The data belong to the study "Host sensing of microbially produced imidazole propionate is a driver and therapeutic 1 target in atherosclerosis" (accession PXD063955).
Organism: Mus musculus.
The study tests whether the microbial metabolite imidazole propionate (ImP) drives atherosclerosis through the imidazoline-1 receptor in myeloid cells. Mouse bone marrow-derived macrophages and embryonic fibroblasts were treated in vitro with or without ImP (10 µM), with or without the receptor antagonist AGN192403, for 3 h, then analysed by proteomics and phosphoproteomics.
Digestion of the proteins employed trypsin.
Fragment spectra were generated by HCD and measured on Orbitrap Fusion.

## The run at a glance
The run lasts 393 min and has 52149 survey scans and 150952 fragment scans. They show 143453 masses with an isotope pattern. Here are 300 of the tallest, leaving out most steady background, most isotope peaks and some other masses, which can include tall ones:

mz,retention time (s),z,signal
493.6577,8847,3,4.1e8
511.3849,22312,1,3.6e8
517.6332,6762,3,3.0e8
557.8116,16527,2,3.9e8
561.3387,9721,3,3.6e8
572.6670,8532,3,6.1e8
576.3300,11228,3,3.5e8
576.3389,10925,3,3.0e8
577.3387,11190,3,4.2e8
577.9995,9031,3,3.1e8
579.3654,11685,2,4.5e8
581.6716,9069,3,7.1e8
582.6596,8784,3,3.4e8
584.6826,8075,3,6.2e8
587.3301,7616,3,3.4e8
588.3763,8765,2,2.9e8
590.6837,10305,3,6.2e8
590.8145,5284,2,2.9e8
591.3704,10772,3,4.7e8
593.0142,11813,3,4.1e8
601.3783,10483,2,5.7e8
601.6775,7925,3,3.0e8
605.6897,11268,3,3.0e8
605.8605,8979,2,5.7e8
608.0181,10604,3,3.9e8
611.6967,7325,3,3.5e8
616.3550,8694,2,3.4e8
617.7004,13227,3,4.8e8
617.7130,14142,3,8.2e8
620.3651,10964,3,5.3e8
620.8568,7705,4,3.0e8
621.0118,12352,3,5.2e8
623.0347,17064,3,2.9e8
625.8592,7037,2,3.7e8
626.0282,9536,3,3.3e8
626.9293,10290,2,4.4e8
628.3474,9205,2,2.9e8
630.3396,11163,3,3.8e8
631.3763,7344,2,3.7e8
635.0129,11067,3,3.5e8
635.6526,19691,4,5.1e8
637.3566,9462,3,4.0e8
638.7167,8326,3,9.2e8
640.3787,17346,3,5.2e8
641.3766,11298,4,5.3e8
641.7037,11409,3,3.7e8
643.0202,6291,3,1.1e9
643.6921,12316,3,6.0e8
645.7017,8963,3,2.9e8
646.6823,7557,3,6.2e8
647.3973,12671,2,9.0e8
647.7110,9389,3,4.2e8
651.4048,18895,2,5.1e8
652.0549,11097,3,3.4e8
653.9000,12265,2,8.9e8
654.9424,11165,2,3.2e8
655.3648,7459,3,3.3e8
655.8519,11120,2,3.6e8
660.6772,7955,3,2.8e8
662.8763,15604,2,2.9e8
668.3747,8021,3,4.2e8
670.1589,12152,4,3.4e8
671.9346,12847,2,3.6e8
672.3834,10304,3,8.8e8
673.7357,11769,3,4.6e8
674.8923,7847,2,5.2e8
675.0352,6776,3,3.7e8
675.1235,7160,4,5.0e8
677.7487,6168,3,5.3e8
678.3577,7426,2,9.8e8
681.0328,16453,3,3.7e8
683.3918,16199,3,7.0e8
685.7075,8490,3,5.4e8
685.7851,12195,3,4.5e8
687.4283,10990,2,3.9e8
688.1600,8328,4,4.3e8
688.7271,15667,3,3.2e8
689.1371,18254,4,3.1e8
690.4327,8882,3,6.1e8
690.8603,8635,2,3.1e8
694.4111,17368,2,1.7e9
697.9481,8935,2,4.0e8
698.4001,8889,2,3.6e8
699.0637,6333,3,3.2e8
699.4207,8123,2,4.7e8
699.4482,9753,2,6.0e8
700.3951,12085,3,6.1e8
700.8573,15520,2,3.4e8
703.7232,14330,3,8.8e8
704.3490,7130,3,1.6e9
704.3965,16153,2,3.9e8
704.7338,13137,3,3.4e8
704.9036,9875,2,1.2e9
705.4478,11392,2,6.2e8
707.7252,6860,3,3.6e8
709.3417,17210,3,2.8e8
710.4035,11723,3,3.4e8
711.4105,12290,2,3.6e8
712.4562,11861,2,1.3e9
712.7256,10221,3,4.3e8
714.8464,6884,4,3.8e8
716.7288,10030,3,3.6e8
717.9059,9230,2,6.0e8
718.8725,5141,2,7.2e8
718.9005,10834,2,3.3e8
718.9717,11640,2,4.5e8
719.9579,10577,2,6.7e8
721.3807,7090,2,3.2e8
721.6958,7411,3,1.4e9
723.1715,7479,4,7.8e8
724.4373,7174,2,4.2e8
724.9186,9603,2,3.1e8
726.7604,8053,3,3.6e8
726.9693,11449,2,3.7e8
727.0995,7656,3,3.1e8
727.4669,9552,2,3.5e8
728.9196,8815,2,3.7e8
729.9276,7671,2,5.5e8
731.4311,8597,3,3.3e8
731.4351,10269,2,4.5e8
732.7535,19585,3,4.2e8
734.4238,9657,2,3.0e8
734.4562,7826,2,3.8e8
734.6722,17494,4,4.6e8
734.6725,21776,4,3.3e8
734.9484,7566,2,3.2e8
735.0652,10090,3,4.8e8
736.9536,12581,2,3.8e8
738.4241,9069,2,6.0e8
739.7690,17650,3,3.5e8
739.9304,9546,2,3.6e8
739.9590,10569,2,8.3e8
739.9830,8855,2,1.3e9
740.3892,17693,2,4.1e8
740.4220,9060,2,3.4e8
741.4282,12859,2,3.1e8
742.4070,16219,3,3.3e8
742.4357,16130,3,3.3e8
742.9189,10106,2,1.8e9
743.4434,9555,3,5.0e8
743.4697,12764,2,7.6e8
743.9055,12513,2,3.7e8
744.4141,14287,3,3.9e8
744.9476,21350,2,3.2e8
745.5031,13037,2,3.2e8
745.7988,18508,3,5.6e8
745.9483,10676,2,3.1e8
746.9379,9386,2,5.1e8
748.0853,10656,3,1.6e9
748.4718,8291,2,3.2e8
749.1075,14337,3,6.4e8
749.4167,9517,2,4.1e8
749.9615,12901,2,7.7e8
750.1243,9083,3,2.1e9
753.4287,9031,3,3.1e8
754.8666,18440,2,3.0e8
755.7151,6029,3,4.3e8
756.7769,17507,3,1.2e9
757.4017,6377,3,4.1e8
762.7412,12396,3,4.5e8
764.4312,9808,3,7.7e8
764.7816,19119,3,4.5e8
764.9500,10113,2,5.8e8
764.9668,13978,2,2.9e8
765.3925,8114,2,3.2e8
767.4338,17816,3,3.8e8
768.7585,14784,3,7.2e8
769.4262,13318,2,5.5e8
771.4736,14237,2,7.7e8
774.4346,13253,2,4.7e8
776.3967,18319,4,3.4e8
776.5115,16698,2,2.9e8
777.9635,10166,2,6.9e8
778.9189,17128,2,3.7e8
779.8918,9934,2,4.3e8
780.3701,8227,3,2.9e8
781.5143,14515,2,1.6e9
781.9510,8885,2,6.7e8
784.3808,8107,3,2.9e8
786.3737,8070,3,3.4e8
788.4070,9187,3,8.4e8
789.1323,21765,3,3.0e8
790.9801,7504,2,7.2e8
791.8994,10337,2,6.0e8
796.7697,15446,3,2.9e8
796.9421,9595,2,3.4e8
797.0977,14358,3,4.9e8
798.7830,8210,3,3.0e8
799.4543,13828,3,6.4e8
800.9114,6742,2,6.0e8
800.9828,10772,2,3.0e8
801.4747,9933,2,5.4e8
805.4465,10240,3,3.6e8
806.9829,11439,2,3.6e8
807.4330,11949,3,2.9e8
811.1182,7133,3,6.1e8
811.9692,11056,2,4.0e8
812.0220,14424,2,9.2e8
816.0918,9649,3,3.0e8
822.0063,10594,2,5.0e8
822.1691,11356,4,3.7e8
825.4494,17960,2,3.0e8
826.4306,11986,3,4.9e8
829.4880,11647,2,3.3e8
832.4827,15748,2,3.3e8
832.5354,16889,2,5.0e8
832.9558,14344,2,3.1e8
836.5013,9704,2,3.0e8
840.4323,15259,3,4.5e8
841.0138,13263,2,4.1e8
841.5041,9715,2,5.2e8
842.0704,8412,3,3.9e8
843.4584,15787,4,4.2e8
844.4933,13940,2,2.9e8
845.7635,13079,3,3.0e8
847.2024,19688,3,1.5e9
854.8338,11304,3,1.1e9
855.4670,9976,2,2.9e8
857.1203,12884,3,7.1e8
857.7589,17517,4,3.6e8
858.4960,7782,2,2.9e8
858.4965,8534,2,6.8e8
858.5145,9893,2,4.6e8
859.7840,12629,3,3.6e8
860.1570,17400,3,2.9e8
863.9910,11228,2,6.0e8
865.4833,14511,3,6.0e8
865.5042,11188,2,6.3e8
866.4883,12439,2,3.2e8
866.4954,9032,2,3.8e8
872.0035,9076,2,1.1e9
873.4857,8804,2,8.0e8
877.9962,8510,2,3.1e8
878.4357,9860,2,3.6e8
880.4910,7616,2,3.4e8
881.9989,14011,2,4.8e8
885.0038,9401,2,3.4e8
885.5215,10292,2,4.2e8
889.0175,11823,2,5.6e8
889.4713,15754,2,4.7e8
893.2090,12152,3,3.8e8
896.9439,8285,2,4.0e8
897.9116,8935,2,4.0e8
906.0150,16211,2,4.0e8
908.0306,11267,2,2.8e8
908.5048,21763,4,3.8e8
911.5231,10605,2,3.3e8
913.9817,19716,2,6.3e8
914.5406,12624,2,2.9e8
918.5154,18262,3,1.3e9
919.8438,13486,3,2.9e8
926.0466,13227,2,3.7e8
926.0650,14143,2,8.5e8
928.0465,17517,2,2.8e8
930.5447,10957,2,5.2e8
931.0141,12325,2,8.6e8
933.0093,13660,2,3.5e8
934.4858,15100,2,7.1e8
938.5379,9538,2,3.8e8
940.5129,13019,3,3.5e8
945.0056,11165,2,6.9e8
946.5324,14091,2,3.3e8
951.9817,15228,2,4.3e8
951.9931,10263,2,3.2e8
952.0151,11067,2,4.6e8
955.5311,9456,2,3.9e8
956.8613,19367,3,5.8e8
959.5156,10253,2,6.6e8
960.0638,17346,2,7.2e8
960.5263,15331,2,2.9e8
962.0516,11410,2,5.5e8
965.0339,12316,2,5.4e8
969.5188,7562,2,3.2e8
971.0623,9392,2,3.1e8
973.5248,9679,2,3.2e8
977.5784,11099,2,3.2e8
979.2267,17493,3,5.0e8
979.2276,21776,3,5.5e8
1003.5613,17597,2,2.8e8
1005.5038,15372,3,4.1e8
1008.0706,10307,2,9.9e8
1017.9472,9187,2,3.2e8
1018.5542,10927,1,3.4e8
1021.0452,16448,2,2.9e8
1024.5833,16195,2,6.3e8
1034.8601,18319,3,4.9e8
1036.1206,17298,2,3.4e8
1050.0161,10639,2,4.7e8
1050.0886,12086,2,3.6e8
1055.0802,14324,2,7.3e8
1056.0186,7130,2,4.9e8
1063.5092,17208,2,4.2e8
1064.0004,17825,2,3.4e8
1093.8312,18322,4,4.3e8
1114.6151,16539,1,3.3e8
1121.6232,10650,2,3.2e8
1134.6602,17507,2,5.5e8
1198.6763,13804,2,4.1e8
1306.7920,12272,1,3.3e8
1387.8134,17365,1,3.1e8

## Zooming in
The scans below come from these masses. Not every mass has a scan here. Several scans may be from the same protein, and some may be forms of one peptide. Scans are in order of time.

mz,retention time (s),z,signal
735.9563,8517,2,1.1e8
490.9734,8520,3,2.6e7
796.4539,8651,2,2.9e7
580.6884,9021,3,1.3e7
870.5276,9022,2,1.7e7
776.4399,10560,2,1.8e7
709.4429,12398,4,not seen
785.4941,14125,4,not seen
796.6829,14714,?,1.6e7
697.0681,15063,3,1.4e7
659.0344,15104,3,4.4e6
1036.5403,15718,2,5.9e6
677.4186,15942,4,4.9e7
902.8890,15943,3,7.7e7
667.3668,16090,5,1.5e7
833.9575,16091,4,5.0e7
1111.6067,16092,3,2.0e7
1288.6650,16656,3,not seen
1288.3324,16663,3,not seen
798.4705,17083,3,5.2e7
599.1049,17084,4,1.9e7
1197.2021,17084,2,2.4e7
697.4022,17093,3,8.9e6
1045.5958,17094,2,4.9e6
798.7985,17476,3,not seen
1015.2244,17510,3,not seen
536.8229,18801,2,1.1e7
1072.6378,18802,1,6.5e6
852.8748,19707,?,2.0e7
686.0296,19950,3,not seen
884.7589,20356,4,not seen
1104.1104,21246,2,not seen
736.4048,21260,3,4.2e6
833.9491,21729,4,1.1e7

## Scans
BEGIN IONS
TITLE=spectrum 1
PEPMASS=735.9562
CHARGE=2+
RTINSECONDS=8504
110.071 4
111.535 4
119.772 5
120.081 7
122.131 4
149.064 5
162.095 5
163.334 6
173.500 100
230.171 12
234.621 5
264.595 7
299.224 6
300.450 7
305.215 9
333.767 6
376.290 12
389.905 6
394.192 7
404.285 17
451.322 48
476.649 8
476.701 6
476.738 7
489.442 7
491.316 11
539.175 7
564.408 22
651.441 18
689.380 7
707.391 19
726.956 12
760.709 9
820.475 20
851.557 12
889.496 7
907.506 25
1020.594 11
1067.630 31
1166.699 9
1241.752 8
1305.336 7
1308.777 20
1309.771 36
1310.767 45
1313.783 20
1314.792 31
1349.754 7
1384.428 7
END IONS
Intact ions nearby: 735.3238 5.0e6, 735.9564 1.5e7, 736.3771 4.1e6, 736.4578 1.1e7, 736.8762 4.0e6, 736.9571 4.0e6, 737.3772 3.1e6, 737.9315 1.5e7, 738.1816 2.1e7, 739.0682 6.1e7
Putative peptide: [TMTpro]-VSESLSLK[TMTpro] 0.99
Protein: Alpha-2-macroglobulin (A2M, Q7SIH1, Bos taurus), a common contaminant
Peaks accounted for: 451.322 [y1], 564.408 [y2], 651.441 [y3], 851.557 [y5], 1067.630 [y7], 404.285 [b1], 491.316 [b2], 707.391 [b4], 820.475 [b5], 907.506 [b6], 1020.594 [b7], 689.380 [b4-H2O], 889.496 [b6-H2O], 376.290 [a1], 726.956 [p-H2O^2], 305.215 [intact tag]

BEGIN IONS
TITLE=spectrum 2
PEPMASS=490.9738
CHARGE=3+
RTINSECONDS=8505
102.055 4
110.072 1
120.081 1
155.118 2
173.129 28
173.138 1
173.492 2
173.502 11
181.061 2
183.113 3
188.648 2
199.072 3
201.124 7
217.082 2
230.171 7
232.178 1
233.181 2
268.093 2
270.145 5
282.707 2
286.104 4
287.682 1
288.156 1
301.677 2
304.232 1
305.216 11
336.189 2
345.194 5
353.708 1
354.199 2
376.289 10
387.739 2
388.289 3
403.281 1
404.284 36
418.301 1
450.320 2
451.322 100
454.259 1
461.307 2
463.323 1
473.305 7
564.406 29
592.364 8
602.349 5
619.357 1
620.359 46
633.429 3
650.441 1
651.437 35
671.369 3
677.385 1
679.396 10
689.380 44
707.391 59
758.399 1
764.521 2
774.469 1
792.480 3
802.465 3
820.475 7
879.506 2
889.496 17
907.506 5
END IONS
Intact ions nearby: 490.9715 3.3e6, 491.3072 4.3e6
Same neutral mass as scan 1, in a different charge state and at about the same time. Shared peaks include scan 1's b1, b4, b5, b6, y1, y2 and y3.
Putative peptide: [TMTpro]-VSESLSLK[TMTpro] 0.99
Protein: Alpha-2-macroglobulin (A2M, Q7SIH1, Bos taurus), a common contaminant
Peaks accounted for: 451.322 [y1], 564.406 [y2], 282.707 [y2^2], 651.437 [y3], 764.521 [y4], 404.284 [b1], 620.359 [b3], 707.391 [b4], 820.475 [b5], 907.506 [b6], 633.429 [y3-H2O], 473.305 [b2-H2O], 602.349 [b3-H2O], 689.380 [b4-H2O], 802.465 [b5-H2O], 889.496 [b6-H2O], 376.289 [a1], 463.323 [a2], 592.364 [a3], 679.396 [a4], 792.480 [a5], 173.129 [internal SL-CO], 183.113 [internal SL-H2O], 199.072 [internal SE-H2O], 201.124 [internal SL], 217.082 [internal SE], 270.145 [internal SLS-H2O], 288.156 [internal SLS], 102.055 [Imm-E], 305.216 [intact tag]

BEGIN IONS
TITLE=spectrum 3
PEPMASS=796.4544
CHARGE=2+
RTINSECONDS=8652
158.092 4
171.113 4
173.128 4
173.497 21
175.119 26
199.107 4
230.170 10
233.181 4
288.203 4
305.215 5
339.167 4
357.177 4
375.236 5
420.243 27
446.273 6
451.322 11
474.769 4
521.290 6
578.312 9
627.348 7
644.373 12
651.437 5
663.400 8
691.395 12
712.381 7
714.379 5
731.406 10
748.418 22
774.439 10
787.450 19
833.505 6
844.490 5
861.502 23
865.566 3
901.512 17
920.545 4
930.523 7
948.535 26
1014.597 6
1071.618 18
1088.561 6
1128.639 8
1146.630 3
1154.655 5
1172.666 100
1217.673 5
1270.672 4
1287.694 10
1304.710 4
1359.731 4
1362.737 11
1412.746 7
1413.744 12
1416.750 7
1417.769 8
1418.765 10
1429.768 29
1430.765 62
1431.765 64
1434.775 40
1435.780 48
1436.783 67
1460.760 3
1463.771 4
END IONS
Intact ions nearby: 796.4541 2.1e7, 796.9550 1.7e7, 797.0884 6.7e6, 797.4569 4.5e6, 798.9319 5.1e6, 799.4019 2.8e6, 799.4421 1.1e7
Putative peptide: [TMTpro]-DTGLGLSPTASLR 0.99
Protein: Alpha-2-macroglobulin (A2M, Q7SIH1, Bos taurus), a common contaminant
Peaks accounted for: 175.119 [y1], 288.203 [y2], 375.236 [y3], 446.273 [y4], 644.373 [y6], 731.406 [y7], 844.490 [y8], 901.512 [y9], 1014.597 [y10], 1071.618 [y11], 1172.666 [y12], 420.243 [b1], 521.290 [b2], 578.312 [b3], 691.395 [b4], 748.418 [b5], 861.502 [b6], 948.535 [b7], 1146.630 [b9], 1217.673 [b10], 1304.710 [b11], 158.092 [y1-NH3], 627.348 [y6-NH3], 714.379 [y7-NH3], 1154.655 [y12-H2O], 930.523 [b7-H2O], 663.400 [a4], 833.505 [a6], 920.545 [a7], 787.450 [p-H2O^2], 171.113 [internal GL], 199.107 [internal PT], 357.177 [internal SPTA], 305.215 [intact tag]

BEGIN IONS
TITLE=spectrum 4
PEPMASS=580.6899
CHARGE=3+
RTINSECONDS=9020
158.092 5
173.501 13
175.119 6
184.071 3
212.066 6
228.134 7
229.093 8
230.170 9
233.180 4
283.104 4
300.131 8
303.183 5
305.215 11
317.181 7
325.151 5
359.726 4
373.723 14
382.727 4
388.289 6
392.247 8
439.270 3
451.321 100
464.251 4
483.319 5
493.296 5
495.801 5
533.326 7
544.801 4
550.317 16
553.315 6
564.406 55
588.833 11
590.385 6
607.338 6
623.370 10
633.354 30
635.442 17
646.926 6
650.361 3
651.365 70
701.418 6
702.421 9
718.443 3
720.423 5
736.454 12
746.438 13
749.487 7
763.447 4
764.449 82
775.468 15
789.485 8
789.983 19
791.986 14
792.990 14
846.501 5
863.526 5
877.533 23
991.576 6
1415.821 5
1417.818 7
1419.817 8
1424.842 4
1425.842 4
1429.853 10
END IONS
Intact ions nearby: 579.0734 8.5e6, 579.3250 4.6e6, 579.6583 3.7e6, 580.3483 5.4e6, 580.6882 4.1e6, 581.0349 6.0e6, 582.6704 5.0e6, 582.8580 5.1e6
Putative peptide: [TMTpro]-STGTLLNNAIK[TMTpro] 0.99
Protein: Alpha-2-macroglobulin (A2M, Q7SIH1, Bos taurus), a common contaminant
Peaks accounted for: 451.321 [y1], 564.406 [y2], 635.442 [y3], 749.487 [y4], 863.526 [y5], 392.247 [b1], 493.296 [b2], 550.317 [b3], 651.365 [b4], 764.449 [b5], 877.533 [b6], 991.576 [b7], 846.501 [y5-NH3], 633.354 [b4-H2O], 746.438 [b5-H2O], 623.370 [a4], 736.454 [a5], 228.134 [internal LN], 229.093 [internal NN], 300.131 [internal NNA], 305.215 [intact tag]

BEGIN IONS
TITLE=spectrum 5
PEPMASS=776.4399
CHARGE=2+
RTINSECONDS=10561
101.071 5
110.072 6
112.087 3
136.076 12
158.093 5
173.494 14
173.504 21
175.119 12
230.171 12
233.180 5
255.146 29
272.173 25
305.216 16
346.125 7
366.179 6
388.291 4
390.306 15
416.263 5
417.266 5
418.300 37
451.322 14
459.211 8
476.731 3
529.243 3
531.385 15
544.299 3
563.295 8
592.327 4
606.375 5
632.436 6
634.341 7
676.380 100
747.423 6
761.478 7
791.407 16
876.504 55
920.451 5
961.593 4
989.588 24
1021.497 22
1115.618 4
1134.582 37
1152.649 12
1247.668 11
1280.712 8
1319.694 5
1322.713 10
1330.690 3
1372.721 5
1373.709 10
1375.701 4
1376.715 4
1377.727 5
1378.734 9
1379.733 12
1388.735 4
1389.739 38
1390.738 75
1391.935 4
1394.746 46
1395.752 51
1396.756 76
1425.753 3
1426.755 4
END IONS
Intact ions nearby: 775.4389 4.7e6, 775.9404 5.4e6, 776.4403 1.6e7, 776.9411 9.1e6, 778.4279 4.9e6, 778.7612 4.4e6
Putative peptide: [TMTpro]-LLTEDIYQPR 0.99
Protein: Alpha-2-macroglobulin (A2M, Q7SIH1, Bos taurus), a common contaminant
Peaks accounted for: 175.119 [y1], 272.173 [y2], 563.295 [y4], 676.380 [y5], 791.407 [y6], 920.451 [y7], 1021.497 [y8], 1134.582 [y9], 418.300 [b1], 531.385 [b2], 632.436 [b3], 761.478 [b4], 876.504 [b5], 989.588 [b6], 1152.649 [b7], 1280.712 [b8], 158.093 [y1-NH3], 255.146 [y2-NH3], 390.306 [a1], 961.593 [a6], 346.125 [internal TED], 459.211 [internal LTED], 101.071 [Imm-Q], 112.087 [Imm-R-NH3], 136.076 [Imm-Y], 305.216 [intact tag]

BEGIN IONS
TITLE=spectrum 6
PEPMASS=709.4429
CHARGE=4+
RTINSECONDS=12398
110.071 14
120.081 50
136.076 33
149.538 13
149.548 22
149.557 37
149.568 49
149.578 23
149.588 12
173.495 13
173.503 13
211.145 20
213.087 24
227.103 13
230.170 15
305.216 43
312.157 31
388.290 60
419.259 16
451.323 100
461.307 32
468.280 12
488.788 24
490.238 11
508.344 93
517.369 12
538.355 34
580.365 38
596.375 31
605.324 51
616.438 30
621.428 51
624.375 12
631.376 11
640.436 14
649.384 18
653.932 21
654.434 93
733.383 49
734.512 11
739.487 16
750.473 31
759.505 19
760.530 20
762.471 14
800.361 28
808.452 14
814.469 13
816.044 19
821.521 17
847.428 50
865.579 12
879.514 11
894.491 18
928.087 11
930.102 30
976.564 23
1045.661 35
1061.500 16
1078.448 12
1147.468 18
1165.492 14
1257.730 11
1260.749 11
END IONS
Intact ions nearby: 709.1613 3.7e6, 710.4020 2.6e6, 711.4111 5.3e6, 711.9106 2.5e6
Putative peptide: K[TMTpro]DTIIK[TMTpro]PLLVEPEGLEK[TMTpro] 0.70; [TMTpro]-KDTIIK[TMTpro]PLLVEPEGLEK[TMTpro] 0.25
Protein: Alpha-2-macroglobulin (A2M, Q7SIH1, Bos taurus), a common contaminant
Peaks accounted for (best match): 451.323 [y1], 580.365 [y2], 750.473 [y4], 879.514 [y5], 976.564 [y6], 488.788 [y6^2], 649.384 [b3], 762.471 [b4], 654.434 [b6^2], 759.505 [b8^2], 816.044 [b9^2], 865.579 [b10^2], 930.102 [b11^2], 631.376 [b3-H2O], 760.530 [internal TIIK[TMTpro]], 305.216 [intact tag]

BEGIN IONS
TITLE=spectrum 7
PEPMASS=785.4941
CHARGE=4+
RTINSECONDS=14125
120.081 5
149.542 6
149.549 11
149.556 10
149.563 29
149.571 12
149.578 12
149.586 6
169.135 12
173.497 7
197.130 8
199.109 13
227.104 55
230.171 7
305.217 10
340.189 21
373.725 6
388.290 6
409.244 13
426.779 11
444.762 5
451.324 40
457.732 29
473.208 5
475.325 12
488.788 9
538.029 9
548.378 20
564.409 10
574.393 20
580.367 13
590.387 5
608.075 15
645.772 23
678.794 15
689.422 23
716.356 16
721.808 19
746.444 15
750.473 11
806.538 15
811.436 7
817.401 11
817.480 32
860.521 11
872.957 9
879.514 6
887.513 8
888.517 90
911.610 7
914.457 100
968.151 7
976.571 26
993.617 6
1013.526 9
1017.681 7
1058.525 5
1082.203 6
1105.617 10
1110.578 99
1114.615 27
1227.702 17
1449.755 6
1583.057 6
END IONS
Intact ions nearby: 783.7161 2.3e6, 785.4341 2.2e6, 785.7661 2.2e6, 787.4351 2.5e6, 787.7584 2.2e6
Putative peptide: [TMTpro]-K[TMTpro]DTIIK[TMTpro]PLLVEPEGLEK[TMTpro] 0.99
Protein: Alpha-2-macroglobulin (A2M, Q7SIH1, Bos taurus), a common contaminant
Peaks accounted for: 451.324 [y1], 580.367 [y2], 750.473 [y4], 879.514 [y5], 976.571 [y6], 488.788 [y6^2], 1105.617 [y7], 426.779 [b2^2], 590.387 [b5^2], 806.538 [b6^2], 538.029 [b6^3], 911.610 [b8^2], 608.075 [b8^3], 968.151 [b9^2], 645.772 [b9^3], 1017.681 [b10^2], 678.794 [b10^3], 1082.203 [b11^2], 721.808 [b11^3], 305.217 [intact tag]

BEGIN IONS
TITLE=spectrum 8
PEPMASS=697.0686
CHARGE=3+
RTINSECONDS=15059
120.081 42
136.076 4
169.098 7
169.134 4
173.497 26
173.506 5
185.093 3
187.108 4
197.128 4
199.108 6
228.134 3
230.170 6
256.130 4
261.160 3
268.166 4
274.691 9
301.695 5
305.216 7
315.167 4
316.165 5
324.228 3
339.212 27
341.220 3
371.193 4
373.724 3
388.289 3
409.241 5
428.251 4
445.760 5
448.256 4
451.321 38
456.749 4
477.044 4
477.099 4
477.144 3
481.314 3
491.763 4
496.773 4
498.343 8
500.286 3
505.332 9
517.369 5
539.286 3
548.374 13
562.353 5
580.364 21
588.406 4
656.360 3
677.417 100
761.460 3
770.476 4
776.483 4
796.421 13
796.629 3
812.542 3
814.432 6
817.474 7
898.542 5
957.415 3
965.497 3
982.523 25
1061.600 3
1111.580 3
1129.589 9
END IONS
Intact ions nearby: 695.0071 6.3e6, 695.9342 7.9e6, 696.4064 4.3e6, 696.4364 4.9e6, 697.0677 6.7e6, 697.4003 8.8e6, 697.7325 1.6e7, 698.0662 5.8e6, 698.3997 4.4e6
Putative peptide: VSVQLEASPAFLAVPEK[TMTpro] 0.99
Protein: Alpha-2-macroglobulin (A2M, Q7SIH1, Bos taurus), a common contaminant
Peaks accounted for: 451.321 [y1], 580.364 [y2], 677.417 [y3], 339.212 [y3^2], 776.483 [y4], 187.108 [b2], 656.360 [b6], 814.432 [b8], 982.523 [b10], 1129.589 [b11], 562.353 [y2-H2O], 169.098 [b2-H2O], 268.166 [b3-H2O], 796.421 [b8-H2O], 965.497 [b10-NH3], 1111.580 [b11-H2O], 169.134 [internal VP-CO], 185.093 [internal SP], 197.128 [internal VP], 228.134 [internal VQ], 256.130 [internal ASP], 261.160 [internal FL], 315.167 [internal SVQ], 316.165 [internal PAF], 341.220 [internal VQL], 371.193 [internal QLE], 428.251 [internal SVQL], 500.286 [internal PAFLA], 120.081 [Imm-F], 305.216 [intact tag]

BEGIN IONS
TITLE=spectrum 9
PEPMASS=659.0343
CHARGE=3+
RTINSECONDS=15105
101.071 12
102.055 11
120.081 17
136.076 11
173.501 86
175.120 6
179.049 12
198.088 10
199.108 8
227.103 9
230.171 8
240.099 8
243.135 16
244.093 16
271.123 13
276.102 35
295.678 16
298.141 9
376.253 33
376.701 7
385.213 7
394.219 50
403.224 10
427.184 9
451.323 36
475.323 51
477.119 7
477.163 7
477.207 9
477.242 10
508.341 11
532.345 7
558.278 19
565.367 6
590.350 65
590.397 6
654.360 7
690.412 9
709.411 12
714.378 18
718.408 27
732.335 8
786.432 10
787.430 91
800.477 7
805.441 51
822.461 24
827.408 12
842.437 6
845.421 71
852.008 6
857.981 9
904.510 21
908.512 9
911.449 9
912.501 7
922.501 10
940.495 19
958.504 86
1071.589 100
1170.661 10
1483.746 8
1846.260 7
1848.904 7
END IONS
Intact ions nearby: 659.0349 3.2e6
Putative peptide: [TMTpro]-AVDQSVLLMRPEAEL 0.99
Protein: Alpha-2-macroglobulin (A2M, Q7SIH1, Bos taurus), a common contaminant
Peaks accounted for: 558.278 [y5], 714.378 [y6], 845.421 [y7], 958.504 [y8], 1071.589 [y9], 1170.661 [y10], 376.253 [b1], 475.323 [b2], 590.350 [b3], 718.408 [b4], 805.441 [b5], 904.510 [b6], 709.411 [b10^2], 822.461 [b12^2], 857.981 [b13^2], 922.501 [b14^2], 243.135 [y2-H2O], 827.408 [y7-H2O], 940.495 [y8-H2O], 1483.746 [y13-NH3], 787.430 [b5-H2O], 690.412 [a4], 199.108 [internal PE-CO], 227.103 [internal PE], 244.093 [internal DQ], 298.141 [internal PEA], 427.184 [internal PEAE], 101.071 [Imm-Q], 102.055 [Imm-E]

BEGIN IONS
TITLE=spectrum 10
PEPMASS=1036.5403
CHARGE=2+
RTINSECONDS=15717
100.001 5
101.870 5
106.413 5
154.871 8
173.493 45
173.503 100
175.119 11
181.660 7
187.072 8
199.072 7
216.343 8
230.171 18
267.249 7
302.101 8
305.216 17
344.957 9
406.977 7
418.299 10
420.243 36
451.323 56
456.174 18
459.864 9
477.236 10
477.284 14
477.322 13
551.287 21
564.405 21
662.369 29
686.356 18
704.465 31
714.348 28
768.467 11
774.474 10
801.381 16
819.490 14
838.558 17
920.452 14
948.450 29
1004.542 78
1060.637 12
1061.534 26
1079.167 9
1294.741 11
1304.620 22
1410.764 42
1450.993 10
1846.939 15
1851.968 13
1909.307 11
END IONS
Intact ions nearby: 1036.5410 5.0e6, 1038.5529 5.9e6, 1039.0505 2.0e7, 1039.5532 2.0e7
Putative peptide: [TMTpro]-DMYSFLQDM[Oxidation]GLK[TMTpro] 0.99
Protein: Alpha-2-macroglobulin (A2M, Q7SIH1, Bos taurus), a common contaminant
Peaks accounted for: 451.323 [y1], 564.405 [y2], 768.467 [y4], 420.243 [b1], 551.287 [b2], 714.348 [b3], 801.381 [b4], 948.450 [b5], 1061.534 [b6], 1304.620 [b8], 704.465 [y4-CH4SO], 819.490 [y5-CH4SO], 1060.637 [y7-CH4SO], 1294.741 [y9-CH4SO], 686.356 [a3], 920.452 [a5], 1004.542 [p-CH4SO^2], 305.216 [intact tag]

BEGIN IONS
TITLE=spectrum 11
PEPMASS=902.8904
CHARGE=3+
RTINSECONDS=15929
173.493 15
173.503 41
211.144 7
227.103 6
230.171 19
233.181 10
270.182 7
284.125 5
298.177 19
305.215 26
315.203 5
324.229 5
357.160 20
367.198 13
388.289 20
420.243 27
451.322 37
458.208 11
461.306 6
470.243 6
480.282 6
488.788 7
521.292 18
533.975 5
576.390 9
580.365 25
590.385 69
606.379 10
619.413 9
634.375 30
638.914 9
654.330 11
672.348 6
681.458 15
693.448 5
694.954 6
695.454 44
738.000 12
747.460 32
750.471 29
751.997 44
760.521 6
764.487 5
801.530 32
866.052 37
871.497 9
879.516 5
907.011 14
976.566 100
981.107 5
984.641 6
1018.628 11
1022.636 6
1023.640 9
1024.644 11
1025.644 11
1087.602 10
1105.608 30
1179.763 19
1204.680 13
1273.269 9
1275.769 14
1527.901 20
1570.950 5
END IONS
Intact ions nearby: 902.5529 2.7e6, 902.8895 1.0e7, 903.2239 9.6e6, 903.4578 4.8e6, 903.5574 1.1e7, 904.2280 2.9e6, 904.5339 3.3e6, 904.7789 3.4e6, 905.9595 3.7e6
Relative to scan 7, the neutral mass is about 432.30 Da lighter. Recurring here: scan 7's y1, y2, y4, y5, y6, y6^2 and y7. Shifted by that mass, divided by the ion's charge: scan 7's b6^2 to 590.385 (b5^2 here), b8^2 to 695.454 (b7^2 here), b9^2 to 751.997 (b8^2 here), b10^2 to 801.530 (b9^2 here), b11^2 to 866.052 (b10^2 here).
Putative peptide: [TMTpro]-DTIIK[TMTpro]PLLVEPEGLEK[TMTpro] 0.99
Protein: Alpha-2-macroglobulin (A2M, Q7SIH1, Bos taurus), a common contaminant
Peaks accounted for: 451.322 [y1], 580.365 [y2], 693.448 [y3], 750.471 [y4], 879.516 [y5], 976.566 [y6], 488.788 [y6^2], 1105.608 [y7], 1204.680 [y8], 1527.901 [y11], 420.243 [b1], 521.292 [b2], 634.375 [b3], 747.460 [b4], 1179.763 [b5], 590.385 [b5^2], 638.914 [b6^2], 695.454 [b7^2], 751.997 [b8^2], 801.530 [b9^2], 866.052 [b10^2], 1087.602 [y7-H2O], 606.379 [a3], 211.144 [internal PL], 227.103 [internal EP], 284.125 [internal PEG], 324.229 [internal PLL], 305.215 [intact tag]

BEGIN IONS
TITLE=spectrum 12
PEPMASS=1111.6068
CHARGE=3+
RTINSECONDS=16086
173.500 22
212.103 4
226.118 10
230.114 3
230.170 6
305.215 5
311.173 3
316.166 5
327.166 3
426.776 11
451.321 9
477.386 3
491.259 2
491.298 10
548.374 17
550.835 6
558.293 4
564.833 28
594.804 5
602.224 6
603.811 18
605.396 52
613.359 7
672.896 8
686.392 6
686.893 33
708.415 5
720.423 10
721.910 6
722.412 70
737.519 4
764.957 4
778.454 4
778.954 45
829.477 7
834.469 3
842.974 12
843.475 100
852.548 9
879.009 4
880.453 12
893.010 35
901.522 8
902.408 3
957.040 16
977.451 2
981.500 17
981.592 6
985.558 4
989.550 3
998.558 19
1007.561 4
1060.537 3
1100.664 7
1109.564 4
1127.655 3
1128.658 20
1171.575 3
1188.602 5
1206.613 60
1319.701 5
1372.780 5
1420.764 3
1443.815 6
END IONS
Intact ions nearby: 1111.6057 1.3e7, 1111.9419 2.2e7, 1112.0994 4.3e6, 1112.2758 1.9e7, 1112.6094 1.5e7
Putative peptide: [TMTpro]-K[TMTpro]DEFPFALEVQTLPQTC[Carbamidomethyl]DGPK[TMTpro] 0.99
Protein: Alpha-2-macroglobulin (A2M, Q7SIH1, Bos taurus), a common contaminant
Peaks accounted for: 451.321 [y1], 548.374 [y2], 605.396 [y3], 720.423 [y4], 880.453 [y5], 981.500 [y6], 491.259 [y6^2], 1109.564 [y7], 1206.613 [y8], 603.811 [y8^2], 1319.701 [y9], 737.519 [b1], 852.548 [b2], 426.776 [b2^2], 981.592 [b3], 491.298 [b3^2], 1128.658 [b4], 564.833 [b4^2], 613.359 [b5^2], 1372.780 [b6], 686.893 [b6^2], 1443.815 [b7], 722.412 [b7^2], 778.954 [b8^2], 843.475 [b9^2], 893.010 [b10^2], 957.040 [b11^2], 1007.561 [b12^2], 1188.602 [y8-H2O], 594.804 [y8-H2O^2], 834.469 [b9-H2O^2], 998.558 [b12-H2O^2], 1100.664 [a4], 212.103 [internal QT-H2O], 226.118 [internal PQ], 230.114 [internal QT], 316.166 [internal PFA], 327.166 [internal PQT], 558.293 [internal PFALE], 602.224 [internal PQTC[Carbamidomethyl]D], 305.215 [intact tag]

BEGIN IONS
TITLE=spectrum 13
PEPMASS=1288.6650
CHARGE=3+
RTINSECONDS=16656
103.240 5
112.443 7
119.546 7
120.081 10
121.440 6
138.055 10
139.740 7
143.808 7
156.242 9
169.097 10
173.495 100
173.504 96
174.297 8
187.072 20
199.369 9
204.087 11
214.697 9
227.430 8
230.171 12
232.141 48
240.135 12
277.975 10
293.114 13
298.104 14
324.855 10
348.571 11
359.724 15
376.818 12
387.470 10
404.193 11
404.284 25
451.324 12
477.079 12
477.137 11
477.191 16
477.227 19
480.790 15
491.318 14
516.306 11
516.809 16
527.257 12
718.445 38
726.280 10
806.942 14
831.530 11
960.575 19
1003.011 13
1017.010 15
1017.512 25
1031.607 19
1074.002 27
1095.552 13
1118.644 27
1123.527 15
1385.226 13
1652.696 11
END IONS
Putative peptide: [TMTpro]-VSVQLEASPAFLAVPEK[TMTpro]EQETYC[Carbamidomethyl]IC[Carbamidomethyl]GN[Deamidated]GR selected as M+2 0.90
Protein: Alpha-2-macroglobulin (A2M, Q7SIH1, Bos taurus), a common contaminant
Peaks accounted for: 232.141 [y2], 404.193 [y4], 404.284 [b1], 491.318 [b2], 718.445 [b4], 831.530 [b5], 960.575 [b6], 1031.607 [b7], 1118.644 [b8], 120.081 [Imm-F]

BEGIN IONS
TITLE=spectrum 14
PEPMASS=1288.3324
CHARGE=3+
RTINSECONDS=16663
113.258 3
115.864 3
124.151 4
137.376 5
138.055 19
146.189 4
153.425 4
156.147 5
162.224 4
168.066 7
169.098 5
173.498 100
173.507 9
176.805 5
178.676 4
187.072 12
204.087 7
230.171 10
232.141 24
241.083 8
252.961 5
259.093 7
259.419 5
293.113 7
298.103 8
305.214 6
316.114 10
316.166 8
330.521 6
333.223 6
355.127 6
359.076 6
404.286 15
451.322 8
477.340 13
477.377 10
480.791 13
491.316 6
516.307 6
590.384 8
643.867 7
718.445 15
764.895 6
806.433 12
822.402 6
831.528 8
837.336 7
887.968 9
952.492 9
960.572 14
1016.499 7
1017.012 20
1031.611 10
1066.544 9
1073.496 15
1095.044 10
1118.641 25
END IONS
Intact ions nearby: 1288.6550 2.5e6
Putative peptide: [TMTpro]-VSVQLEASPAFLAVPEK[TMTpro]EQETYC[Carbamidomethyl]IC[Carbamidomethyl]GN[Deamidated]GR selected as M+1 0.90
Protein: Alpha-2-macroglobulin (A2M, Q7SIH1, Bos taurus), a common contaminant
Peaks accounted for: 232.141 [y2], 837.336 [y7], 1073.496 [y15^2], 404.286 [b1], 491.316 [b2], 590.384 [b3], 718.445 [b4], 831.528 [b5], 960.572 [b6], 1031.611 [b7], 1118.641 [b8], 316.166 [internal PAF], 305.214 [intact tag]

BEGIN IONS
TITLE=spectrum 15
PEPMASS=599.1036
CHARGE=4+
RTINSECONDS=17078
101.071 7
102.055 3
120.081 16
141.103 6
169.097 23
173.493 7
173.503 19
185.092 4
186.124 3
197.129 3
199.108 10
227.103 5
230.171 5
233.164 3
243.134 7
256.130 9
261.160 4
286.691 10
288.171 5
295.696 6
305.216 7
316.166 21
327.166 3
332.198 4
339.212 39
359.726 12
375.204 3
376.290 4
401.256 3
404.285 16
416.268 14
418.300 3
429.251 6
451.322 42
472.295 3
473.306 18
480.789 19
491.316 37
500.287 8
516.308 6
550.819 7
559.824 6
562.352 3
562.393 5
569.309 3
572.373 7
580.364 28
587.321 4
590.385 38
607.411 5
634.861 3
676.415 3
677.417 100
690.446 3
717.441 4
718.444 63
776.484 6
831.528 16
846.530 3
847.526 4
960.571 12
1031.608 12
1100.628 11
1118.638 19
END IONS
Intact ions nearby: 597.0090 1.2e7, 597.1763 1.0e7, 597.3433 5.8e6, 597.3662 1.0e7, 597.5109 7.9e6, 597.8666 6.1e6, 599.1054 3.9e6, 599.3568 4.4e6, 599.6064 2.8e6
Relative to scan 8, the neutral mass is about 304.20 Da heavier. Recurring here: that scan's y1, y2, y3, y3^2 and y4. Moved by the same mass: scan 8's b2 to 491.316, b6 to 960.571, b8 to 1118.638.
Putative peptide: [TMTpro]-VSVQLEASPAFLAVPEK[TMTpro] 0.99
Protein: Alpha-2-macroglobulin (A2M, Q7SIH1, Bos taurus), a common contaminant
Peaks accounted for: 451.322 [y1], 580.364 [y2], 677.417 [y3], 339.212 [y3^2], 776.484 [y4], 847.526 [y5], 404.285 [b1], 491.316 [b2], 590.385 [b3], 718.444 [b4], 831.528 [b5], 960.571 [b6], 1031.608 [b7], 1118.638 [b8], 562.352 [y2-H2O], 472.295 [y6-NH3^2], 473.306 [b2-H2O], 572.373 [b3-H2O], 1100.628 [b8-H2O], 376.290 [a1], 562.393 [a3], 690.446 [a4], 141.103 [internal PA-CO], 169.097 [internal PA], 185.092 [internal SP], 197.129 [internal VP], 199.108 [internal PE-CO], 227.103 [internal PE], 233.164 [internal FL-CO], 243.134 [internal LE], 256.130 [internal ASP], 261.160 [internal FL], 316.166 [internal PAF], 327.166 [internal ASPA], 332.198 [internal AFL], 429.251 [internal PAFL], 500.287 [internal PAFLA], 101.071 [Imm-Q], 102.055 [Imm-E], 120.081 [Imm-F], 305.216 [intact tag]

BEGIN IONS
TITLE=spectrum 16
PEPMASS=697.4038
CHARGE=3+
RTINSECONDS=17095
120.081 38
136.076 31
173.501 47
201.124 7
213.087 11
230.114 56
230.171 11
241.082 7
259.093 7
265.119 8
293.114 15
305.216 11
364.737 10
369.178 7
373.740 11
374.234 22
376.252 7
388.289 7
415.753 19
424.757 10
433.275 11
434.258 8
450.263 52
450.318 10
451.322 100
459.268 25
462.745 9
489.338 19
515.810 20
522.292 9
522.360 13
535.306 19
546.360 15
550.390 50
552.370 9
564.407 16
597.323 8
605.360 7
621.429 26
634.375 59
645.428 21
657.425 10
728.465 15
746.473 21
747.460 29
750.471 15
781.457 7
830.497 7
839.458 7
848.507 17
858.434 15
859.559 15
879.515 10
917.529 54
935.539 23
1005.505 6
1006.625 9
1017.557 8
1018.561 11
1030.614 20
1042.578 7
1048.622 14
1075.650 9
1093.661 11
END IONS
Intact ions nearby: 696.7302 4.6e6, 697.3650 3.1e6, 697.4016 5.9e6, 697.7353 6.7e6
Putative peptide: [TMTpro]-TEVLTSLYEEAVK[TMTpro] 0.99
Protein: Alpha-2-macroglobulin (A2M, Q7SIH1, Bos taurus), a common contaminant
Peaks accounted for: 451.322 [y1], 550.390 [y2], 621.429 [y3], 750.471 [y4], 879.515 [y5], 1042.578 [y6], 535.306 [b2], 634.375 [b3], 747.460 [b4], 848.507 [b5], 935.539 [b6], 1048.622 [b7], 830.497 [b5-H2O], 917.529 [b6-H2O], 1030.614 [b7-H2O], 201.124 [internal SL], 241.082 [internal EE-H2O], 259.093 [internal EE], 265.119 [internal YE-CO], 293.114 [internal YE], 136.076 [Imm-Y], 305.216 [intact tag]

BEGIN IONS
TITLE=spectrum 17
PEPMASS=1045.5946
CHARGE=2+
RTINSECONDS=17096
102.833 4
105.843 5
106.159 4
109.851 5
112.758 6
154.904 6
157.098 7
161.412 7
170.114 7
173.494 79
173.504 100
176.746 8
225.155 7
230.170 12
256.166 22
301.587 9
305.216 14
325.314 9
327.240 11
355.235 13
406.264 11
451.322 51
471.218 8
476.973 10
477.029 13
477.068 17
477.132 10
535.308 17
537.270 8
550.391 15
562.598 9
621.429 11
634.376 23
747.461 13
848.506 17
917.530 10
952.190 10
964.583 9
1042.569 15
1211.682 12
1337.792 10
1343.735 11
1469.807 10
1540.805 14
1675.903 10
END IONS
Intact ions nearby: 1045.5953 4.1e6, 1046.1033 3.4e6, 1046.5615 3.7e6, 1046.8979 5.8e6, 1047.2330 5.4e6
The same neutral mass as scan 16, in a different charge state and at about the same time. The peaks in common include scan 16's b2, b3, b4, b5, y1, y2, y3 and y6.
Putative peptide: [TMTpro]-TEVLTSLYEEAVK[TMTpro] 0.99
Protein: Alpha-2-macroglobulin (A2M, Q7SIH1, Bos taurus), a common contaminant
Peaks accounted for: 451.322 [y1], 550.391 [y2], 621.429 [y3], 1042.569 [y6], 1343.735 [y9], 406.264 [b1], 535.308 [b2], 634.376 [b3], 747.461 [b4], 848.506 [b5], 1211.682 [b8], 1540.805 [b11], 917.530 [b6-H2O], 305.216 [intact tag]

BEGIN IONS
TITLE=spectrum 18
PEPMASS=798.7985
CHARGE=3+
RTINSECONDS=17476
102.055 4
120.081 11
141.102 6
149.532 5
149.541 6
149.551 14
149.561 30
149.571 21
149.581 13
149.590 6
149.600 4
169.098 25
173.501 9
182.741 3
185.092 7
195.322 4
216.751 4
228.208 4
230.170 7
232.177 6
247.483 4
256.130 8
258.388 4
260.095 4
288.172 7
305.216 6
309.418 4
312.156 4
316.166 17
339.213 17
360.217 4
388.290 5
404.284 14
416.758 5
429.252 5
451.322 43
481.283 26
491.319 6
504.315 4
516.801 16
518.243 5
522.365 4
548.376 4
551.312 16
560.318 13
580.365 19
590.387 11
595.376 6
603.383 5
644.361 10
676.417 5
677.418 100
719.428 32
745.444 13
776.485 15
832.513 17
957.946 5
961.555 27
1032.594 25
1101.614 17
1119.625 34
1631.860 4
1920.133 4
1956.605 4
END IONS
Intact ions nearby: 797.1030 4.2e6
Compared with scan 15, this peptide measures about 0.99 Da heavier. Shared peaks include that scan's b1, b2, b3, y1, y2, y3, y3^2 and y4. Moved by the same mass: that scan's b4 to 719.428, b5 to 832.513, b6 to 961.555, b7 to 1032.594, b8 to 1119.625.
Putative peptide: [TMTpro]-VSVQ[Deamidated]LEASPAFLAVPEK[TMTpro] 0.99
Protein: Alpha-2-macroglobulin (A2M, Q7SIH1, Bos taurus), a common contaminant
Peaks accounted for: 451.322 [y1], 580.365 [y2], 677.418 [y3], 339.213 [y3^2], 776.485 [y4], 404.284 [b1], 491.319 [b2], 590.387 [b3], 719.428 [b4], 832.513 [b5], 961.555 [b6], 1032.594 [b7], 1119.625 [b8], 1101.614 [b8-H2O], 141.102 [internal PA-CO], 169.098 [internal PA], 185.092 [internal SP], 256.130 [internal ASP], 316.166 [internal PAF], 429.252 [internal PAFL], 102.055 [Imm-E], 120.081 [Imm-F], 305.216 [intact tag]

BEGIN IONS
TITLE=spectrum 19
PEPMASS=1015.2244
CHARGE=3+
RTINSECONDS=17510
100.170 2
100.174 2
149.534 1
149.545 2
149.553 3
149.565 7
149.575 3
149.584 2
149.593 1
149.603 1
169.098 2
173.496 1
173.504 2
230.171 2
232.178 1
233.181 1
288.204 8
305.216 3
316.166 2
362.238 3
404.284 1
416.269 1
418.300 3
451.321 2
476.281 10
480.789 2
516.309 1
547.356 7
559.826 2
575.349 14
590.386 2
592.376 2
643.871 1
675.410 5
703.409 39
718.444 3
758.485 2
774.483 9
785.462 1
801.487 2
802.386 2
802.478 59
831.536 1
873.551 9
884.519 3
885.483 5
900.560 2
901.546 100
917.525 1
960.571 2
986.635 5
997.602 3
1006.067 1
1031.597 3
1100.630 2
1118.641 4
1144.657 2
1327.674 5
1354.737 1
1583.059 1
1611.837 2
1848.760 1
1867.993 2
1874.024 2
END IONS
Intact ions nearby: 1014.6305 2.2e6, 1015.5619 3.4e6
Against scan 15, this peptide measures about 650.27 Da heavier. Shared peaks include scan 15's b1, b3, b4, b5, b6 and b8. Moved by the same mass: that scan's y3 to 1327.674 (y8 here).
Putative peptide: [TMTpro]-VSVQLEASPAFLAVPEK[TMTpro]EQETY 0.90
Protein: Alpha-2-macroglobulin (A2M, Q7SIH1, Bos taurus), a common contaminant
Peaks accounted for: 1327.674 [y8], 404.284 [b1], 590.386 [b3], 718.444 [b4], 831.536 [b5], 960.571 [b6], 1118.641 [b8], 1100.630 [b8-H2O], 305.216 [intact tag]

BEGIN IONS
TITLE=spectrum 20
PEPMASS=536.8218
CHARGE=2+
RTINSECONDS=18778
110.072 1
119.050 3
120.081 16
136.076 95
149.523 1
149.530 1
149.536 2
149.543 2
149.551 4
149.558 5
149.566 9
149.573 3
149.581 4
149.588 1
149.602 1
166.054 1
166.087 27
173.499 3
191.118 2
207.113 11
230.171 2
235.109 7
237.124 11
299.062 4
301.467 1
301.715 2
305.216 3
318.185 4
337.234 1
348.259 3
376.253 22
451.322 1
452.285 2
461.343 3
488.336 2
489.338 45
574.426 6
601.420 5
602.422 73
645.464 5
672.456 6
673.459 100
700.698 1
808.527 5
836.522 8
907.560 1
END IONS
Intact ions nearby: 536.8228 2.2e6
Putative peptide: [TMTpro]-ALLAYAF 0.98
Protein: Alpha-2-macroglobulin (A2M, Q7SIH1, Bos taurus) (or a close relative), a common contaminant
Peaks accounted for: 166.087 [y1], 237.124 [y2], 376.253 [b1], 489.338 [b2], 602.422 [b3], 673.459 [b4], 836.522 [b5], 907.560 [b6], 348.259 [a1], 461.343 [a2], 574.426 [a3], 645.464 [a4], 808.527 [a5], 207.113 [internal AY-CO], 235.109 [internal AY], 120.081 [Imm-F], 136.076 [Imm-Y], 305.216 [intact tag]

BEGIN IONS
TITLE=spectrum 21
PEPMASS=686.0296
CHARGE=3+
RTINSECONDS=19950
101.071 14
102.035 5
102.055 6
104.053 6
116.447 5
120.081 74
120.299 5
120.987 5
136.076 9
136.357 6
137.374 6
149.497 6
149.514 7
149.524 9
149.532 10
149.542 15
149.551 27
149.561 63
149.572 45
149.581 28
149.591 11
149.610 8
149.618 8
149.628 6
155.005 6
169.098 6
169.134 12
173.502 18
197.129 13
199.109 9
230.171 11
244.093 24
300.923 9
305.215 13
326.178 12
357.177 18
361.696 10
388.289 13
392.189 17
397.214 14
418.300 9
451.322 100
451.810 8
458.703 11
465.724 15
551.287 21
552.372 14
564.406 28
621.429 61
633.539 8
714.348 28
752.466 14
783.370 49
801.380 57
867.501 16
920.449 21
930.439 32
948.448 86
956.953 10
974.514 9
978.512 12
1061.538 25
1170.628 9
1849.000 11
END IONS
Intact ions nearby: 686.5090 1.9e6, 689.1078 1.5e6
Relative to scan 10, the neutral mass is about 16.00 Da lighter. The peaks in common include that scan's b2, b3, b4, b5, b6, y1 and y2. Moved by the same mass: that scan's y4 to 752.466.
Putative peptide: [TMTpro]-DMYSFLQDMGLK[TMTpro] 0.99
Protein: Alpha-2-macroglobulin (A2M, Q7SIH1, Bos taurus), a common contaminant
Peaks accounted for: 451.322 [y1], 564.406 [y2], 621.429 [y3], 752.466 [y4], 867.501 [y5], 551.287 [b2], 714.348 [b3], 801.380 [b4], 948.448 [b5], 1061.538 [b6], 783.370 [b4-H2O], 930.439 [b5-H2O], 920.449 [a5], 244.093 [internal QD], 357.177 [internal LQD], 101.071 [Imm-Q], 104.053 [Imm-M], 120.081 [Imm-F], 136.076 [Imm-Y], 305.215 [intact tag]

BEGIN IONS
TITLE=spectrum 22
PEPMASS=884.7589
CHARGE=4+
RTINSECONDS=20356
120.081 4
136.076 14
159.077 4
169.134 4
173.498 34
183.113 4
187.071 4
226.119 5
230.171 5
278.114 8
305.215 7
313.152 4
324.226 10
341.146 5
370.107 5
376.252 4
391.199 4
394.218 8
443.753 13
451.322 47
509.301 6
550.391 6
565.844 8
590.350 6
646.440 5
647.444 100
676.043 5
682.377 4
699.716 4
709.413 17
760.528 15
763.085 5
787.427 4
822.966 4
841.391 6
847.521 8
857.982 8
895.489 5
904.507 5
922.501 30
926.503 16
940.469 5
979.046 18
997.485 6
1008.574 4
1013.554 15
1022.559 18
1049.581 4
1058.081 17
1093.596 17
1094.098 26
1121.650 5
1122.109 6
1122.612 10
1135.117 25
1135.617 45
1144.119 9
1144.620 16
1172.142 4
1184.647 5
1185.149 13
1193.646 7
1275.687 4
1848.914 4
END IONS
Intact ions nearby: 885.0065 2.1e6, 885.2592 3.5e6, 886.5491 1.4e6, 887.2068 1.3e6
Compared with scan 9, this peptide measures about 1560.93 Da heavier. The peaks in common include scan 9's b1, b3, b6, b10^2, b13^2 and b14^2.
Putative peptide: [TMTpro]-AVDQSVLLMRPEAELSAATVYNLLPVK[TMTpro] 0.99
Protein: Alpha-2-macroglobulin (A2M, Q7SIH1, Bos taurus), a common contaminant
Peaks accounted for: 451.322 [y1], 550.391 [y2], 647.444 [y3], 324.226 [y3^2], 760.528 [y4], 376.252 [b1], 590.350 [b3], 904.507 [b6], 709.413 [b10^2], 857.982 [b13^2], 922.501 [b14^2], 979.046 [b15^2], 1022.559 [b16^2], 1058.081 [b17^2], 1093.596 [b18^2], 1144.119 [b19^2], 1193.646 [b20^2], 787.427 [b5-H2O], 1013.554 [b16-H2O^2], 1135.117 [b19-H2O^2], 1135.617 [b19-NH3^2], 1184.647 [b20-H2O^2], 1185.149 [b20-NH3^2], 159.077 [internal SA], 278.114 [internal YN], 391.199 [internal YNL], 136.076 [Imm-Y], 305.215 [intact tag], 1094.098 [b18^2+i], 1144.620 [b19^2+i]

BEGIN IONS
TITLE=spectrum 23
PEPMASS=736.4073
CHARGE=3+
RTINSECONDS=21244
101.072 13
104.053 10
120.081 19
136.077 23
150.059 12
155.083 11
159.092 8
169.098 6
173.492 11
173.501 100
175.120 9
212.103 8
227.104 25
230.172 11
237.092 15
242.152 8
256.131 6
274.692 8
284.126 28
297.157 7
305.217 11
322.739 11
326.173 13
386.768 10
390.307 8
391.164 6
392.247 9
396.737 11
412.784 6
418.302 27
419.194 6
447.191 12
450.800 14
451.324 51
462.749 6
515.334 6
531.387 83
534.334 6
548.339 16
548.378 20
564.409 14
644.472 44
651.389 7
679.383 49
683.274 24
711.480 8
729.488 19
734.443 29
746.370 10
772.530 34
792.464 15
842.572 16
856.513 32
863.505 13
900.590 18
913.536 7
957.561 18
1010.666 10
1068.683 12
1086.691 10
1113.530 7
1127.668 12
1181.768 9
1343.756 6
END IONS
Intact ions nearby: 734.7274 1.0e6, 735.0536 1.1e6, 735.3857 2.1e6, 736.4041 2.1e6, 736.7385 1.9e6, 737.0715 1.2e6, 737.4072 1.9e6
Putative peptide: [TMTpro]-LLLQQVSLPEVPGEYSM 0.99
Protein: Alpha-2-macroglobulin (A2M, Q7SIH1, Bos taurus), a common contaminant
Peaks accounted for: 150.059 [y1], 237.092 [y2], 683.274 [y6], 418.302 [b1], 531.387 [b2], 644.472 [b3], 772.530 [b4], 900.590 [b5], 1086.691 [b7], 1068.683 [b7-H2O], 1181.768 [b8-H2O], 390.307 [a1], 284.126 [internal PGE], 326.173 [internal PEV], 447.191 [internal PGEY], 101.072 [Imm-Q], 104.053 [Imm-M], 136.077 [Imm-Y], 305.217 [intact tag]

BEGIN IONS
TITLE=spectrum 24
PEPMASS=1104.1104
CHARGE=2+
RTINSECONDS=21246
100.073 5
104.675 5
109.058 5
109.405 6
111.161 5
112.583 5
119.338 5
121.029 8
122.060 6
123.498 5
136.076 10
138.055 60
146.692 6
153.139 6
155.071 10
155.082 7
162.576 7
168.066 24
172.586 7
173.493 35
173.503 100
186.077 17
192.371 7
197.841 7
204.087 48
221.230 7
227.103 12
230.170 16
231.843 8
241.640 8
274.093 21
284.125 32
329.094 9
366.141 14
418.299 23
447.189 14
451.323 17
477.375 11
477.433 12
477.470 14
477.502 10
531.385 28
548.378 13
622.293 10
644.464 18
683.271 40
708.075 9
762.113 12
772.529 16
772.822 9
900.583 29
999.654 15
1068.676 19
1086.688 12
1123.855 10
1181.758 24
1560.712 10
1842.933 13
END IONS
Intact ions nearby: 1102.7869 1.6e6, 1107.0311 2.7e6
The same neutral mass as scan 23, in a different charge state and at about the same time. The peaks in common include that scan's b1, b2, b3, b4, b5, b7 and y6.
Putative peptide: [TMTpro]-LLLQQVSLPEVPGEYSM 0.90
Protein: Alpha-2-macroglobulin (A2M, Q7SIH1, Bos taurus), a common contaminant
Peaks accounted for: 683.271 [y6], 418.299 [b1], 531.385 [b2], 644.464 [b3], 772.529 [b4], 900.583 [b5], 999.654 [b6], 1086.688 [b7], 1068.676 [b7-H2O], 1181.758 [b8-H2O], 284.125 [internal PGE], 447.189 [internal PGEY], 136.076 [Imm-Y]

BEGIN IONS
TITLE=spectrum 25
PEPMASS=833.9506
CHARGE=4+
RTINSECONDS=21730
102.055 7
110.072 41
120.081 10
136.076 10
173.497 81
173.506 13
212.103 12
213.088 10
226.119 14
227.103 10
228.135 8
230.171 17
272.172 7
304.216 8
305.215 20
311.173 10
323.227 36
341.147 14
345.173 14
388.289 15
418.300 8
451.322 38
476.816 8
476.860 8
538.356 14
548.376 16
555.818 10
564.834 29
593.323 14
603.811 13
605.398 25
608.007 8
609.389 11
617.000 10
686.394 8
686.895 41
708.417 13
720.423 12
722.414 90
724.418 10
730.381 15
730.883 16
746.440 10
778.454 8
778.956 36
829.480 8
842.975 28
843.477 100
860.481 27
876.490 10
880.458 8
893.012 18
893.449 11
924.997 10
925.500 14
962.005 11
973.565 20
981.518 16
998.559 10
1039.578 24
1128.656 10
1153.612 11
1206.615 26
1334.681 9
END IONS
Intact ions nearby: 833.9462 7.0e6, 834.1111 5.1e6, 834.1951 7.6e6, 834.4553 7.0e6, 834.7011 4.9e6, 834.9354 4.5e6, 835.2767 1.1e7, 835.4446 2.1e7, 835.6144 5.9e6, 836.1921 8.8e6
The same neutral mass as scan 12, at another charge, but 94 min later. Recurring here: scan 12's b10^2, y1, y2, y3, y4, y5, y8 and y8^2.
Putative peptide: [TMTpro]-K[TMTpro]DEFPFALEVQTLPQTC[Carbamidomethyl]DGPK[TMTpro] 0.90
Protein: Alpha-2-macroglobulin (A2M, Q7SIH1, Bos taurus), a common contaminant
Peaks accounted for: 451.322 [y1], 548.376 [y2], 605.398 [y3], 720.423 [y4], 880.458 [y5], 1206.615 [y8], 603.811 [y8^2], 1128.656 [b4], 564.834 [b4^2], 686.895 [b6^2], 722.414 [b7^2], 778.956 [b8^2], 843.477 [b9^2], 893.012 [b10^2], 998.559 [b12-H2O^2], 226.119 [internal PQ], 228.135 [internal VQ], 102.055 [Imm-E], 120.081 [Imm-F], 305.215 [intact tag]

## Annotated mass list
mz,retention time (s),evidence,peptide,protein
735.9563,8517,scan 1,[TMTpro]-VSESLSLK[TMTpro],"A2M of Bos taurus, a contaminant"
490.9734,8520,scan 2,[TMTpro]-VSESLSLK[TMTpro],"A2M of Bos taurus, a contaminant"
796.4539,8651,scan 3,[TMTpro]-DTGLGLSPTASLR,"A2M of Bos taurus, a contaminant"
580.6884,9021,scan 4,[TMTpro]-STGTLLNNAIK[TMTpro],"A2M of Bos taurus, a contaminant"
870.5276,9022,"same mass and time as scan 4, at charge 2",[TMTpro]-STGTLLNNAIK[TMTpro],"A2M of Bos taurus, a contaminant"
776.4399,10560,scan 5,[TMTpro]-LLTEDIYQPR,"A2M of Bos taurus, a contaminant"
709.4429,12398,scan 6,K[TMTpro]DTIIK[TMTpro]PLLVEPEGLEK[TMTpro] (site uncertain),"A2M of Bos taurus, a contaminant"
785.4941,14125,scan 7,[TMTpro]-K[TMTpro]DTIIK[TMTpro]PLLVEPEGLEK[TMTpro],"A2M of Bos taurus, a contaminant"
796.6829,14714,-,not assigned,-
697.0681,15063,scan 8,VSVQLEASPAFLAVPEK[TMTpro],"A2M of Bos taurus, a contaminant"
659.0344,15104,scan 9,[TMTpro]-AVDQSVLLMRPEAEL,"A2M of Bos taurus, a contaminant"
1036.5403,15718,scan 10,[TMTpro]-DMYSFLQDM[Oxidation]GLK[TMTpro],"A2M of Bos taurus, a contaminant"
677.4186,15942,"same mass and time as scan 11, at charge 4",[TMTpro]-DTIIK[TMTpro]PLLVEPEGLEK[TMTpro],"A2M of Bos taurus, a contaminant"
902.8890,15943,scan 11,[TMTpro]-DTIIK[TMTpro]PLLVEPEGLEK[TMTpro],"A2M of Bos taurus, a contaminant"
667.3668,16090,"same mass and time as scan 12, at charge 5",[TMTpro]-K[TMTpro]DEFPFALEVQTLPQTC[Carbamidomethyl]DGPK[TMTpro],"A2M of Bos taurus, a contaminant"
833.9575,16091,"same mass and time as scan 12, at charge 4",[TMTpro]-K[TMTpro]DEFPFALEVQTLPQTC[Carbamidomethyl]DGPK[TMTpro],"A2M of Bos taurus, a contaminant"
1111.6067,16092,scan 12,[TMTpro]-K[TMTpro]DEFPFALEVQTLPQTC[Carbamidomethyl]DGPK[TMTpro],"A2M of Bos taurus, a contaminant"
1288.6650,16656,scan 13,[TMTpro]-VSVQLEASPAFLAVPEK[TMTpro]EQETYC[Carbamidomethyl]IC[Carbamidomethyl]GN[Deamidated]GR selected as M+2,"A2M of Bos taurus, a contaminant"
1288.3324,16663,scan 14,[TMTpro]-VSVQLEASPAFLAVPEK[TMTpro]EQETYC[Carbamidomethyl]IC[Carbamidomethyl]GN[Deamidated]GR selected as M+1,"A2M of Bos taurus, a contaminant"
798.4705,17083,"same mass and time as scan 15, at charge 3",[TMTpro]-VSVQLEASPAFLAVPEK[TMTpro],"A2M of Bos taurus, a contaminant"
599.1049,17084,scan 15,[TMTpro]-VSVQLEASPAFLAVPEK[TMTpro],"A2M of Bos taurus, a contaminant"
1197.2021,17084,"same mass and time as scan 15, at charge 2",[TMTpro]-VSVQLEASPAFLAVPEK[TMTpro],"A2M of Bos taurus, a contaminant"
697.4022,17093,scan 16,[TMTpro]-TEVLTSLYEEAVK[TMTpro],"A2M of Bos taurus, a contaminant"
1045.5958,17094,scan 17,[TMTpro]-TEVLTSLYEEAVK[TMTpro],"A2M of Bos taurus, a contaminant"
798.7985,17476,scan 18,[TMTpro]-VSVQ[Deamidated]LEASPAFLAVPEK[TMTpro],"A2M of Bos taurus, a contaminant"
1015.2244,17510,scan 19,[TMTpro]-VSVQLEASPAFLAVPEK[TMTpro]EQETY,"A2M of Bos taurus, a contaminant"
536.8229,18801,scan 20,[TMTpro]-ALLAYAF,"A2M of Bos taurus (or a close relative), a contaminant"
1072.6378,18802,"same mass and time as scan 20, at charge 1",[TMTpro]-ALLAYAF,"A2M of Bos taurus (or a close relative), a contaminant"
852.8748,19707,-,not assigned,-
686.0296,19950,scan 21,[TMTpro]-DMYSFLQDMGLK[TMTpro],"A2M of Bos taurus, a contaminant"
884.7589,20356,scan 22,[TMTpro]-AVDQSVLLMRPEAELSAATVYNLLPVK[TMTpro],"A2M of Bos taurus, a contaminant"
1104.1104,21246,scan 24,[TMTpro]-LLLQQVSLPEVPGEYSM,"A2M of Bos taurus, a contaminant"
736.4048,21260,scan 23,[TMTpro]-LLLQQVSLPEVPGEYSM,"A2M of Bos taurus, a contaminant"
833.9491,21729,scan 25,[TMTpro]-K[TMTpro]DEFPFALEVQTLPQTC[Carbamidomethyl]DGPK[TMTpro],"A2M of Bos taurus, a contaminant"

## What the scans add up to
- Scans 1, 2, 3, 4, 5, 6, 7, 8, 9, 10, 11, 12, 13, 14, 15, 16, 17, 18, 19, 20, 21, 22, 23, 24 and 25: 16 peptides of Alpha-2-macroglobulin (A2M, Q7SIH1, Bos taurus), a common contaminant. These scans cover residues 599-625, 667-678, 777-789, 826-854, 897-913, 964-971, 1119-1129, 1185-1191, 1201-1213, 1228-1237, 1335-1351 and 1373-1393 of its 1510 residues. 1 of the peptides could also come from a close relative.